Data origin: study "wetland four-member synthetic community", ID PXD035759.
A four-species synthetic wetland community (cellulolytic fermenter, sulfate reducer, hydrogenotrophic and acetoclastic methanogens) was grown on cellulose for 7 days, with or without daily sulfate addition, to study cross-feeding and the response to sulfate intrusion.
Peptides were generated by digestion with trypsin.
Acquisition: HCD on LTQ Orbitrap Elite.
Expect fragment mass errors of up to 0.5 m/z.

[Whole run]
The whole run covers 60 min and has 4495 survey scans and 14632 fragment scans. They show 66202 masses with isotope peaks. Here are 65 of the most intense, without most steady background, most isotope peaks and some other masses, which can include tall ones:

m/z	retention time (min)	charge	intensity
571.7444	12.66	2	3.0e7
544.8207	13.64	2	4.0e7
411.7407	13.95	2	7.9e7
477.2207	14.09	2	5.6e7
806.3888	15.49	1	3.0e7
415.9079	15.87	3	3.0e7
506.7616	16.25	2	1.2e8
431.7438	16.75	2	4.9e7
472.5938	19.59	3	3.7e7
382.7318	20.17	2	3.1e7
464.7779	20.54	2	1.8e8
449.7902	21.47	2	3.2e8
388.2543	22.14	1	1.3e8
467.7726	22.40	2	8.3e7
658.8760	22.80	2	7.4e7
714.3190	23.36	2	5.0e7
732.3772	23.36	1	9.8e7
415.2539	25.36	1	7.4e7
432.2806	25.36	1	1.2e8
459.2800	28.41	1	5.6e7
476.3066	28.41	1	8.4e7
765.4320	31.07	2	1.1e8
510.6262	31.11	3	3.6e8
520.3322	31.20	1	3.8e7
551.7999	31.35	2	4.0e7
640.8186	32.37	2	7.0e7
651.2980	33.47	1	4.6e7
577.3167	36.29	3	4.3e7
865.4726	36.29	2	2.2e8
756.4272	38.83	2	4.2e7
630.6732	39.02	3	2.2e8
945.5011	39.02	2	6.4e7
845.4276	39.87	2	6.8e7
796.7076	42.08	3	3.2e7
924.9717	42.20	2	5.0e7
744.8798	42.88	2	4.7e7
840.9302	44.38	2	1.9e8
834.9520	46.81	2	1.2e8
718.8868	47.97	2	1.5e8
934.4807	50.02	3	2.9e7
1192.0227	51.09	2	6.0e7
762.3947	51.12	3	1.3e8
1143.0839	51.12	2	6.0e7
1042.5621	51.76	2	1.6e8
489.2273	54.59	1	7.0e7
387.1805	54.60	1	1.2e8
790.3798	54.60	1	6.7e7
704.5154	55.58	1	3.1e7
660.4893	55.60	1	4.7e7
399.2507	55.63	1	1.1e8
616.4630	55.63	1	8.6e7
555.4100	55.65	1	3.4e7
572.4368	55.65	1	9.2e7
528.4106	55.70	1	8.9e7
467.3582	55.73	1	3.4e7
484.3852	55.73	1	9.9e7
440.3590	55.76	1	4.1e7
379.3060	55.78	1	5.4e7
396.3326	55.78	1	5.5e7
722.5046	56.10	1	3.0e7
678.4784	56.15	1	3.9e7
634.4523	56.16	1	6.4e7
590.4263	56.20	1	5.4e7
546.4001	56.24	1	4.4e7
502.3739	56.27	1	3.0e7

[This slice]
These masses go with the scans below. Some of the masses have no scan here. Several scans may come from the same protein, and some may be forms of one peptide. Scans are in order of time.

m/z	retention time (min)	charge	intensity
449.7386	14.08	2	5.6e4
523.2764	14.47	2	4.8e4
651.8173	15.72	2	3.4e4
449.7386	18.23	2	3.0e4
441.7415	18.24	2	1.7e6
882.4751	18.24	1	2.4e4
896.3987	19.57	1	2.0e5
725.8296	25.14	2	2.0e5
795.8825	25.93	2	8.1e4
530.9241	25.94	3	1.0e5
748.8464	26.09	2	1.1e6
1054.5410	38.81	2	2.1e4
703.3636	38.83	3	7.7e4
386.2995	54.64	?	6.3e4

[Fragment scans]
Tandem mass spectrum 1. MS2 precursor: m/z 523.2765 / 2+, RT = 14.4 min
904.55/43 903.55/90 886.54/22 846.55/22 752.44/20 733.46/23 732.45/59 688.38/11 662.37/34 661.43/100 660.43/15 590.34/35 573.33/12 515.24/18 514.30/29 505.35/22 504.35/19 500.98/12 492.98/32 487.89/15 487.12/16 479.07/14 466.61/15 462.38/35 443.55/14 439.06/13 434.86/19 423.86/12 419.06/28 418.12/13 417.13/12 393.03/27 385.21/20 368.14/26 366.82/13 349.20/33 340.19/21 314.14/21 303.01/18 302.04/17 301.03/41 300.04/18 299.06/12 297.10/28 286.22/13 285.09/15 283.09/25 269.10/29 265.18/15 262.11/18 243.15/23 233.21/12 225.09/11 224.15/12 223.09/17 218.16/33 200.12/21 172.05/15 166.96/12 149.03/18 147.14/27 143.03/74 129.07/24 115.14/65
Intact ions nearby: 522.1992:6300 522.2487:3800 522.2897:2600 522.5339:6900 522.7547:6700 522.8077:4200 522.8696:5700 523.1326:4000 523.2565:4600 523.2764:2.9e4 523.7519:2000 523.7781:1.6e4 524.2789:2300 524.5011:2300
Matched peaks:
y1: 147.14
y2: 218.16
y3: 349.20
y4: 462.38
y5: 590.34
y6: 661.43
y7: 732.45
y7²⁺: 366.82
y8: 846.55
y8²⁺: 423.86
y9: 903.55
b2: 143.03
b3: 200.12
b4: 314.14
b5: 385.21
y5-NH3: 573.33
b4-NH3: 297.10
b5-NH3: 368.14
a2: 115.14
a3: 172.05
parent-H2O²⁺: 514.30
y6 13C: 662.37
y7 13C: 733.46
y9 13C: 904.55
Potential peptides: {"AAGNAAQLMAK": "99%"}
Protein: Large ribosomal subunit protein uL2 (rplB, B8I7Y2)

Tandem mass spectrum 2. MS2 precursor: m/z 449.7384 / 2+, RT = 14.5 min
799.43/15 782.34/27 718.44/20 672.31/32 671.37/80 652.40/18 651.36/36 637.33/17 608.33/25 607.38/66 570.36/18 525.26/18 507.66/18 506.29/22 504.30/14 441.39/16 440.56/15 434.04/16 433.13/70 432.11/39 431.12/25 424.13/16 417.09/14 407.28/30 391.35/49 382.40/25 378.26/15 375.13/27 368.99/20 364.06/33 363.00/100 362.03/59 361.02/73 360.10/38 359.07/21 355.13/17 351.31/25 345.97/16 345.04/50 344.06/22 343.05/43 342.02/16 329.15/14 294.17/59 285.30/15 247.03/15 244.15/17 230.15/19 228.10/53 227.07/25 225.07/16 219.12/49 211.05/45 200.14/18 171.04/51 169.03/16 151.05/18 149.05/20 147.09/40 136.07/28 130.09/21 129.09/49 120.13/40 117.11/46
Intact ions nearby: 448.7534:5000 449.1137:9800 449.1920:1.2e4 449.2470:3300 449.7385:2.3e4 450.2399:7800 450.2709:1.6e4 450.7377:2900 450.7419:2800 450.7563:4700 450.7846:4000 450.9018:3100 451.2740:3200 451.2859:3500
Matched peaks:
y1: 147.09
y2: 294.17
y3: 407.28
y4: 570.36
y5: 671.37
y6: 799.43
b2: 228.10
b3: 329.15
y1-H2O: 129.09
a2: 200.14
imm(Y): 136.07
y5 13C: 672.31
Potential peptides: {"VQTYLM(ox)K": "99%"}
Protein: Peptidoglycan-binding domain 1 protein (Ccel_2188, B8I4M6)

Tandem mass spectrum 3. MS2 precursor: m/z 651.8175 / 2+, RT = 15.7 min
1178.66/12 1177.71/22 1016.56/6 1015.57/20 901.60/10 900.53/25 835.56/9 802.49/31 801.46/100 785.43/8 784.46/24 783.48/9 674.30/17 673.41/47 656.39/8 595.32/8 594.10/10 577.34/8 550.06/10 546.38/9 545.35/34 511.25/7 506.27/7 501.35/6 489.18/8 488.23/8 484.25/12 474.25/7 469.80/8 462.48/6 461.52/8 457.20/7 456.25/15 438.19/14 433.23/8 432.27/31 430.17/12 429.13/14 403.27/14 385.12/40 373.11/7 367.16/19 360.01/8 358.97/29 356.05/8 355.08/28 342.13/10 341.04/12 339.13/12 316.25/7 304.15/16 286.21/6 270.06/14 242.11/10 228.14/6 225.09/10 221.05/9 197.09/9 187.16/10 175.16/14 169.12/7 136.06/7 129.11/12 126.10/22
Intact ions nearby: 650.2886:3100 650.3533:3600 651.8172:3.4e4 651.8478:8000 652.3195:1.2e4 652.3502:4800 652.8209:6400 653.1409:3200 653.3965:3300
Matched peaks:
y1: 175.16
y2: 304.15
y3: 432.27
y4: 545.35
y5: 673.41
y6: 801.46
y7: 900.53
y8: 1015.57
b2: 187.16
b4: 403.27
y2-H2O: 286.21
y5-NH3: 656.39
y6-H2O: 783.48
y6-NH3: 784.46
b2-H2O: 169.12
b3-H2O: 270.06
b4-H2O: 385.12
b5-H2O: 484.25
a5: 474.25
y3 13C: 433.23
y4 13C: 546.38
y5 13C: 674.30
y6-NH3 13C: 785.43
y6 13C: 802.49
y7 13C: 901.60
y8 13C: 1016.56
Potential peptides: {"EGTDVQQLQER": "99%"}
Protein: Peptidoglycan-binding domain 1 protein (Ccel_2188, B8I4M6)

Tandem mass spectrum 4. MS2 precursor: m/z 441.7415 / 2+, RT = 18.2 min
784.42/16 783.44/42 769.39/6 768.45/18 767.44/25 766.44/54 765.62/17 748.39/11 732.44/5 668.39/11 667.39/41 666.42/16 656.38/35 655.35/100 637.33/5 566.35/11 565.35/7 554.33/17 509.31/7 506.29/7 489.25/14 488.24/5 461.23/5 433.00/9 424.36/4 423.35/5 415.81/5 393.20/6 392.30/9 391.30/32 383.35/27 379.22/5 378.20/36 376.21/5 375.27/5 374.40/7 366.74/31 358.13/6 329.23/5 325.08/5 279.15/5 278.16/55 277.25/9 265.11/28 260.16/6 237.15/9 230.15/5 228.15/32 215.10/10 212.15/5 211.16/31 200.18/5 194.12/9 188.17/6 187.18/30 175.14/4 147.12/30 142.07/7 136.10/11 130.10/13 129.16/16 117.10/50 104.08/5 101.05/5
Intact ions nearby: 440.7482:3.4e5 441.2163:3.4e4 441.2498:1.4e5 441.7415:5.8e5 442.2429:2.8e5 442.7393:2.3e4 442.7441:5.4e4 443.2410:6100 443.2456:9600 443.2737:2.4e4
Against scan 2, the neutral mass is about 15.99 Da lighter. Recurring here: that scan's b2, b3 and y1. Shifted by that mass: scan 2's y2 to 278.16, y3 to 391.30, y4 to 554.33, y5 to 655.35, y6 to 783.44.
Matched peaks:
y1: 147.12
y2: 278.16
y3: 391.30
y4: 554.33
y5: 655.35
y6: 783.44
b2: 228.15
b3: 329.23
y1-H2O: 129.16
y2-H2O: 260.16
y5-H2O: 637.33
y6-H2O²⁺: 383.35
b2-NH3: 211.16
a2: 200.18
parent-H2O²⁺: 433.00
imm(M): 104.08
imm(Y): 136.10
y3 13C: 392.30
y5 13C: 656.38
y6 13C: 784.42
Potential peptides: {"VQTYLMK": "99%"}
Protein: Peptidoglycan-binding domain 1 protein (Ccel_2188, B8I4M6)

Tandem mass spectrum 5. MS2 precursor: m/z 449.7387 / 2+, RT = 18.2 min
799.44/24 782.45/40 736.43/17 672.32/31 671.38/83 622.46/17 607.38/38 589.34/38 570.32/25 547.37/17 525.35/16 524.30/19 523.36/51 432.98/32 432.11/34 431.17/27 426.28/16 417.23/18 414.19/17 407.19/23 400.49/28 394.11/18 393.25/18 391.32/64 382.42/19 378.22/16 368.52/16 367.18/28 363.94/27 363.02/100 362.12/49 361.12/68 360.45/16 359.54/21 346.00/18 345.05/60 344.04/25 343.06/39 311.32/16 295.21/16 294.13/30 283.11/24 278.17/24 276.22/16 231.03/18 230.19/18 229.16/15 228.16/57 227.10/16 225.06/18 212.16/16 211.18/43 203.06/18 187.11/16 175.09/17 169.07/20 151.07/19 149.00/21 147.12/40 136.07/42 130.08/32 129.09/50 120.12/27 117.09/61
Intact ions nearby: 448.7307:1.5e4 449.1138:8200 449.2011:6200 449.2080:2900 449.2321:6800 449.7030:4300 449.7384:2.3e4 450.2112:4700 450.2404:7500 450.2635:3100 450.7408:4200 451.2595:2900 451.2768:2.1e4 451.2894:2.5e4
Same precursor as scan 2, but 4 min later. Recurring here: scan 2's b2, y1, y2, y3, y4, y5 and y6.
Matched peaks:
y1: 147.12
y2: 294.13
y3: 407.19
y4: 570.32
y5: 671.38
y6: 799.44
y6²⁺: 400.49
b2: 228.16
y1-H2O: 129.09
y2-H2O: 276.22
b2-NH3: 211.18
b3-H2O: 311.32
imm(Y): 136.07
y5 13C: 672.32
Potential peptides: {"VQTYLM(ox)K": "99%"}
Protein: Peptidoglycan-binding domain 1 protein (Ccel_2188, B8I4M6)

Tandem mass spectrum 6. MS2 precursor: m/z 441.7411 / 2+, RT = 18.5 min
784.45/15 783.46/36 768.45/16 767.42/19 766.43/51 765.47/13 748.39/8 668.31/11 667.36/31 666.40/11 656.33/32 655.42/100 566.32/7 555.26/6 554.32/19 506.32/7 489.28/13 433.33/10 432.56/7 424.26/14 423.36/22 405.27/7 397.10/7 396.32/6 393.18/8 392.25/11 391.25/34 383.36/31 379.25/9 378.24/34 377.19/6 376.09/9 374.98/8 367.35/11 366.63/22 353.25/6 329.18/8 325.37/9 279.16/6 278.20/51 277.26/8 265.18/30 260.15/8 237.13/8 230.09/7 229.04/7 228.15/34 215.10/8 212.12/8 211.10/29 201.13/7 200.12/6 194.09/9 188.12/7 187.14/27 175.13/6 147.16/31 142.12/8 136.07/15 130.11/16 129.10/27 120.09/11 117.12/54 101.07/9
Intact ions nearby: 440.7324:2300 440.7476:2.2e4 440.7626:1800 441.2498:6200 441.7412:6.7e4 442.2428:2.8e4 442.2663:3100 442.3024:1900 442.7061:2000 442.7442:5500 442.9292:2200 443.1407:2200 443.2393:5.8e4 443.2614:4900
The same precursor as scan 4 and at about the same time. The peaks in common include scan 4's b2, b3, y1, y2, y3, y4, y5 and y6.
Matched peaks:
y1: 147.16
y2: 278.20
y3: 391.25
y4: 554.32
y5: 655.42
y6: 783.46
b2: 228.15
b3: 329.18
y1-H2O: 129.10
y2-H2O: 260.15
y6-H2O: 765.47
b2-NH3: 211.10
a2: 200.12
imm(Y): 136.07
y4 13C: 555.26
y5 13C: 656.33
y6 13C: 784.45
Potential peptides: {"VQTYLMK": "99%"}
Protein: Peptidoglycan-binding domain 1 protein (Ccel_2188, B8I4M6)

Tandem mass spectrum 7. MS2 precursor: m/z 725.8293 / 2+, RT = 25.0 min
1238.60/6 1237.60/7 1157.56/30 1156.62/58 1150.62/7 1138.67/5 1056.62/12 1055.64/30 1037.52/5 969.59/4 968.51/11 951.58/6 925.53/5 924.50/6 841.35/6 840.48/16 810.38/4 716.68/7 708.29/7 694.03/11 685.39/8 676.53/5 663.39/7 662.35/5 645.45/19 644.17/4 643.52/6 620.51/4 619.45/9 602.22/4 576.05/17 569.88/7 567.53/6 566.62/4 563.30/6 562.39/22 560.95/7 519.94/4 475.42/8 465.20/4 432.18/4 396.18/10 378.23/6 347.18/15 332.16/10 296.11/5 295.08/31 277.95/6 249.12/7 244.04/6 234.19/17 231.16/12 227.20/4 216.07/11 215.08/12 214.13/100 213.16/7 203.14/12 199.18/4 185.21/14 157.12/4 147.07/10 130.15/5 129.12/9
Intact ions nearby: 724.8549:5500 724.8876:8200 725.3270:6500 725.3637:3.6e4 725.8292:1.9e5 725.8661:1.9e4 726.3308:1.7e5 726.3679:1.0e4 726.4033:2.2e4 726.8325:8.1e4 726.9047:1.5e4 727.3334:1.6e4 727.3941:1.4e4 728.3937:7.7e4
Matched peaks:
y1: 147.07
y2: 234.19
y3: 347.18
y4: 475.42
y5: 562.39
y7: 840.48
y8: 968.51
y9: 1055.64
y10: 1156.62
b2: 295.08
b3: 396.18
y1-H2O: 129.12
y9-H2O: 1037.52
y10-H2O: 1138.67
b3-H2O: 378.23
b4-H2O: 465.20
b6-H2O: 708.29
y5 13C: 563.30
y7 13C: 841.35
y8 13C: 969.59
y9 13C: 1056.62
y10 13C: 1157.56
Potential peptides: {"FM(ox)TSQDYSQLSK": "99%"}
Protein: Large ribosomal subunit protein uL2 (rplB, B8I7Y2)

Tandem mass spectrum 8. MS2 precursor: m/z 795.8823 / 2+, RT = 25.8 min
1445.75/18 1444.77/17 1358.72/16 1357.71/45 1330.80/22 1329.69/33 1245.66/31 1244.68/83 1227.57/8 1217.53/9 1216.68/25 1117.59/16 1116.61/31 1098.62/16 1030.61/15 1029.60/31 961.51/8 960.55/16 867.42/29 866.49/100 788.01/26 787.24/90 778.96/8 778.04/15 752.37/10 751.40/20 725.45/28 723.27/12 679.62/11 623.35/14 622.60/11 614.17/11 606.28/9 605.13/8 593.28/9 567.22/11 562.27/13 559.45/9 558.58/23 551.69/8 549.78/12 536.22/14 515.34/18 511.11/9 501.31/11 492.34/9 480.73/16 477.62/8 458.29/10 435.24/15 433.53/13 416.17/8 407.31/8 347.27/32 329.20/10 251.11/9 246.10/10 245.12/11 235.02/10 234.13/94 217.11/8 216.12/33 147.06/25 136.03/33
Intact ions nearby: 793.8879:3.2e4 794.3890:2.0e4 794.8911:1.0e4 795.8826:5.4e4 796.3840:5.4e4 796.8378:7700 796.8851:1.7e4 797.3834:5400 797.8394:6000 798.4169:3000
Against scan 7, the neutral mass is about 140.11 Da heavier. Recurring here: scan 7's y1, y2, y3 and y5. Shifted by that mass: scan 7's b2 to 435.24 (b3 here), b3 to 536.22 (b4 here).
Matched peaks:
y1: 147.06
y2: 234.13
y3: 347.27
y5: 562.27
y6: 725.45
b3: 435.24
b4: 536.22
b5: 623.35
b6: 751.40
b7: 866.49
b8: 1029.60
b8²⁺: 515.34
b9: 1116.61
b10: 1244.68
b11: 1357.71
b11²⁺: 679.62
b12: 1444.77
y3-H2O: 329.20
y4-NH3: 458.29
b5-NH3: 606.28
b9-H2O: 1098.62
b10-NH3: 1227.57
a3: 407.31
parent-H2O²⁺: 787.24
imm(Y): 136.03
b6 13C: 752.37
b7 13C: 867.42
b8 13C: 1030.61
b9 13C: 1117.59
b10 13C: 1245.66
b11 13C: 1358.72
b12 13C: 1445.75
Potential peptides: {"RFMTSQDYSQLSK": "99%"}
Protein: Large ribosomal subunit protein uL2 (rplB, B8I7Y2)

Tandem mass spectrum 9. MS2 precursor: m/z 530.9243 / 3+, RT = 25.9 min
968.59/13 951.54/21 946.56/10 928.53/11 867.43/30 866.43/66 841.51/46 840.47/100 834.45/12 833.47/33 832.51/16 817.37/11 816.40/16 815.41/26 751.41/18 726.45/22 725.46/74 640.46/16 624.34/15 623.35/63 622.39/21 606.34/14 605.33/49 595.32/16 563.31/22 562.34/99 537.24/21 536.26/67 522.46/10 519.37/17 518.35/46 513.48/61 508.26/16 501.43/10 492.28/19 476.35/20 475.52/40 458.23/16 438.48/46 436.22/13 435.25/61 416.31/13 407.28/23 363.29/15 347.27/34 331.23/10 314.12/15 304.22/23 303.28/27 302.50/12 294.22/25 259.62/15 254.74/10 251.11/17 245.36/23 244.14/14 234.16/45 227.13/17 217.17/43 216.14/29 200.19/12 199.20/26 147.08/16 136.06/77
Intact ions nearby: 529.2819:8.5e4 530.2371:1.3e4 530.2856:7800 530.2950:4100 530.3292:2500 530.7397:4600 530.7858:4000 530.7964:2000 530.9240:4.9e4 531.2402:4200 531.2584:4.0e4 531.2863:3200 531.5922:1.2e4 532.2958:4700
The same neutral mass as scan 8, at another charge and at about the same time. Shared peaks include that scan's b5, b6, b7, y1, y2, y3, y5 and y6.
Matched peaks:
y1: 147.08
y2: 234.16
y3: 347.27
y4: 475.52
y5: 562.34
y6: 725.46
y6²⁺: 363.29
y7: 840.47
y8: 968.59
b3: 435.25
b4: 536.26
b5: 623.35
b6: 751.41
b7: 866.43
y2-H2O: 216.14
y2-NH3: 217.17
b5-H2O: 605.33
a3: 407.28
a5: 595.32
imm(Y): 136.06
b3 13C: 436.22
b4 13C: 537.24
y5 13C: 563.31
b5 13C: 624.34
y6 13C: 726.45
y7 13C: 841.51
b7 13C: 867.43
Potential peptides: {"RFMTSQDYSQLSK": "99%"}
Protein: Large ribosomal subunit protein uL2 (rplB, B8I7Y2)

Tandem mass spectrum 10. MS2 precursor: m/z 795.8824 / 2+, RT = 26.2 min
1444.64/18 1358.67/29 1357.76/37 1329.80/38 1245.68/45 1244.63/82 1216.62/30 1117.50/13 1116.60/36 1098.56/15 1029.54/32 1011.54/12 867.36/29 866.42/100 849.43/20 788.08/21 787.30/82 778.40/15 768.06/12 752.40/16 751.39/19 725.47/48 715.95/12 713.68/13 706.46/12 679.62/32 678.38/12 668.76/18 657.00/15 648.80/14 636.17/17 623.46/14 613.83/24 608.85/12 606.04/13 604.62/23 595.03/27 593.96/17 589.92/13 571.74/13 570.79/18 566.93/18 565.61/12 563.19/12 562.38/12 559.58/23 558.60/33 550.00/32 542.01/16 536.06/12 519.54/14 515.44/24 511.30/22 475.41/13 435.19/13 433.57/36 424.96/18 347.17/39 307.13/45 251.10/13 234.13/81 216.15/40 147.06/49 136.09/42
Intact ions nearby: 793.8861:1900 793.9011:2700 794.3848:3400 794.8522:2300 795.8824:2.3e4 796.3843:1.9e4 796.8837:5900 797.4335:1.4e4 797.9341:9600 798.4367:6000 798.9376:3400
Same precursor as scan 8 and at about the same time. Shared peaks include scan 8's b11, b11²⁺, b12, y1, y2, y3, y5 and y6.
Matched peaks:
y1: 147.06
y2: 234.13
y3: 347.17
y4: 475.41
y5: 562.38
y6: 725.47
b3: 435.19
b5: 623.46
b6: 751.39
b7: 866.42
b8: 1029.54
b8²⁺: 515.44
b9: 1116.60
b10: 1244.63
b11: 1357.76
b11²⁺: 679.62
b12: 1444.64
b7-NH3: 849.43
b8-H2O: 1011.54
b9-H2O: 1098.56
parent-H2O²⁺: 787.30
imm(Y): 136.09
b7 13C: 867.36
b9 13C: 1117.50
b10 13C: 1245.68
b11 13C: 1358.67
Potential peptides: {"RFMTSQDYSQLSK": "99%"}
Protein: Large ribosomal subunit protein uL2 (rplB, B8I7Y2)

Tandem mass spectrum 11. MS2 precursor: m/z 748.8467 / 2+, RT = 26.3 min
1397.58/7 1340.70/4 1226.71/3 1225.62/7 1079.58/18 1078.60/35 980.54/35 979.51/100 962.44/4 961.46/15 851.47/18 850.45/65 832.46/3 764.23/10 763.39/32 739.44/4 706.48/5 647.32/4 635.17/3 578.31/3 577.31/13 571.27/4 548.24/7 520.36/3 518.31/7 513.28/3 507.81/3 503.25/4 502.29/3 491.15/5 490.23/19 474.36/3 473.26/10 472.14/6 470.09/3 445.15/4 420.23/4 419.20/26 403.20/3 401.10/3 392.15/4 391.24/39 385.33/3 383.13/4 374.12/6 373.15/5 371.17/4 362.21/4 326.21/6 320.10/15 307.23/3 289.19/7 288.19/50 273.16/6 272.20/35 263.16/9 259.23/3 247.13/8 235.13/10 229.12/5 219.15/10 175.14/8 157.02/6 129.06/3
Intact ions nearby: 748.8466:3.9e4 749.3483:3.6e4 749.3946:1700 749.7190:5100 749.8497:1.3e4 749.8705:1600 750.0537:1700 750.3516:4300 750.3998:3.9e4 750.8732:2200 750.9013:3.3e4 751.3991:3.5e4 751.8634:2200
Matched peaks:
y1: 175.14
y2: 288.19
y3: 403.20
y5: 577.31
y7: 763.39
y8: 850.45
y9: 979.51
y10: 1078.60
y11: 1225.62
y12: 1340.70
y13: 1397.58
b3: 272.20
b4: 419.20
b5: 518.31
b6: 647.32
y3-H2O: 385.33
y4-NH3: 473.26
y8-H2O: 832.46
y9-H2O: 961.46
b4-H2O: 401.10
a2: 129.06
a4: 391.24
y4 or y9²⁺: 490.23
b4 13C: 420.23
y4-NH3 13C: 474.36
y5 13C: 578.31
y7 13C: 764.23
y8 13C: 851.47
y9 13C: 980.54
y10 13C: 1079.58
y11 13C: 1226.71
Potential peptides: {"VGDFVESGESSDIR": "99%"}
Protein: Large ribosomal subunit protein uL2 (rplB, B8I7Y2)

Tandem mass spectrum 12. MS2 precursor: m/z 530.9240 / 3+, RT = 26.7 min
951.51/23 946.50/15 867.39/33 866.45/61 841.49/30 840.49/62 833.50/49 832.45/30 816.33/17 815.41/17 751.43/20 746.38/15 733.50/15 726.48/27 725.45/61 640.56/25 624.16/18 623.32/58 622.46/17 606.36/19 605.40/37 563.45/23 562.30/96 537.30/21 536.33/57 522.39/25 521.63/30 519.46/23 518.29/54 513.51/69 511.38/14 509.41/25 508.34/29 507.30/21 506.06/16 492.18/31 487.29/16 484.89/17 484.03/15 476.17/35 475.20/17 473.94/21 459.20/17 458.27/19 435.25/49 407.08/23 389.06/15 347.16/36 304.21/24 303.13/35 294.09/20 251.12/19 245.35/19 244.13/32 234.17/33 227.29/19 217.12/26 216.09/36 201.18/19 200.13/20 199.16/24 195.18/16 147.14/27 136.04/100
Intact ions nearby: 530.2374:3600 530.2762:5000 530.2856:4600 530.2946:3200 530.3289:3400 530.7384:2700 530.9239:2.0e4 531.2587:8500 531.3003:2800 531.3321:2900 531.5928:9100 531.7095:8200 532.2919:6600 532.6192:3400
Same neutral mass as scan 10, at another charge. Recurring here: scan 10's b6, b7, y1, y2, y3, y4, y5 and y6.
Matched peaks:
y1: 147.14
y2: 234.17
y3: 347.16
y4: 475.20
y5: 562.30
y6: 725.45
y7: 840.49
y8²⁺: 484.89
b3: 435.25
b4: 536.33
b5: 623.32
b6: 751.43
b7: 866.45
y4-NH3: 458.27
y8-NH3: 951.51
b4-H2O: 518.29
a4: 508.34
imm(Y): 136.04
b4-H2O 13C: 519.46
b4 13C: 537.30
y5 13C: 563.45
b5 13C: 624.16
y6 13C: 726.48
y7 13C: 841.49
b7 13C: 867.39
Potential peptides: {"RFMTSQDYSQLSK": "99%"}
Protein: Large ribosomal subunit protein uL2 (rplB, B8I7Y2)

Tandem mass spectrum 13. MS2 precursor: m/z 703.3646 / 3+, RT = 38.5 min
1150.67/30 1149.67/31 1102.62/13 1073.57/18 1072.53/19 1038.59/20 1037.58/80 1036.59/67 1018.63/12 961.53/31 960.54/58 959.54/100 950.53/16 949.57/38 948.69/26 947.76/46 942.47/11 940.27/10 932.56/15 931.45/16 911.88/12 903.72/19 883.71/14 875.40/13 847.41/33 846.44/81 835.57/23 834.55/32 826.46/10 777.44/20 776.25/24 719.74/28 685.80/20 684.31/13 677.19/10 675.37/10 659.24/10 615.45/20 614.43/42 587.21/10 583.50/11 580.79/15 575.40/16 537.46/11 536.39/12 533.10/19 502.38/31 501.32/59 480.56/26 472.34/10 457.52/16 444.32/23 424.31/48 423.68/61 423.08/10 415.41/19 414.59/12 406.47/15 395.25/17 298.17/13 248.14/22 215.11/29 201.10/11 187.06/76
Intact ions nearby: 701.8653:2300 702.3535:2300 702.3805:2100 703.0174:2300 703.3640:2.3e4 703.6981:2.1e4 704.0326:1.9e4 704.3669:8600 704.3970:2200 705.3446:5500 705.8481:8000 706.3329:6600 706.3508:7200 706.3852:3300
Matched peaks:
y2: 248.14
y4: 444.32
y5: 501.32
y6: 614.43
y8: 834.55
y9: 949.57
y10: 1036.59
y11: 1149.67
y11²⁺: 575.40
b5: 675.37
b6²⁺: 395.25
b7: 846.44
b7²⁺: 423.68
b8: 959.54
b8²⁺: 480.56
b9: 1072.53
b8-NH3: 942.47
y6 13C: 615.45
b7 13C: 847.41
y9 13C: 950.53
b8 13C: 960.54
Potential peptides: {"RFQENNGLISDGYIGPVTK": "99%"}
Protein: Peptidoglycan-binding domain 1 protein (Ccel_2188, B8I4M6)

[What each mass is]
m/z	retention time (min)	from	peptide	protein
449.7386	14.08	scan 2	VQTYLM(ox)K	Peptidoglycan-binding domain 1 protein (B8I4M6)
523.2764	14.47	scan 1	AAGNAAQLMAK	rplB
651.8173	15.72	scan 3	EGTDVQQLQER	Peptidoglycan-binding domain 1 protein (B8I4M6)
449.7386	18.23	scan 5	VQTYLM(ox)K	Peptidoglycan-binding domain 1 protein (B8I4M6)
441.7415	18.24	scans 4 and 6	VQTYLMK	Peptidoglycan-binding domain 1 protein (B8I4M6)
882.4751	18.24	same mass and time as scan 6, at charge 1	VQTYLMK	Peptidoglycan-binding domain 1 protein (B8I4M6)
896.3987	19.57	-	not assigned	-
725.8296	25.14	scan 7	FM(ox)TSQDYSQLSK	rplB
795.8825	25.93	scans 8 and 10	RFMTSQDYSQLSK	rplB
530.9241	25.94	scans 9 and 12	RFMTSQDYSQLSK	rplB
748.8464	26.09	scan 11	VGDFVESGESSDIR	rplB
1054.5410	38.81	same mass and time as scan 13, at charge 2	RFQENNGLISDGYIGPVTK	Peptidoglycan-binding domain 1 protein (B8I4M6)
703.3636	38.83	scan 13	RFQENNGLISDGYIGPVTK	Peptidoglycan-binding domain 1 protein (B8I4M6)
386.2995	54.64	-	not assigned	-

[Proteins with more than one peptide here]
- Scans 1, 7, 8, 9, 10, 11 and 12: 4 peptides of Large ribosomal subunit protein uL2 (rplB, B8I7Y2). These scans cover residues 14-26, 112-125 and 157-167 of its 277 residues.
- Scans 2, 3, 4, 5, 6 and 13: 3 peptides of Peptidoglycan-binding domain 1 protein (Ccel_2188, B8I4M6). These scans cover residues 184-194, 289-307 and 332-338 of its 549 residues.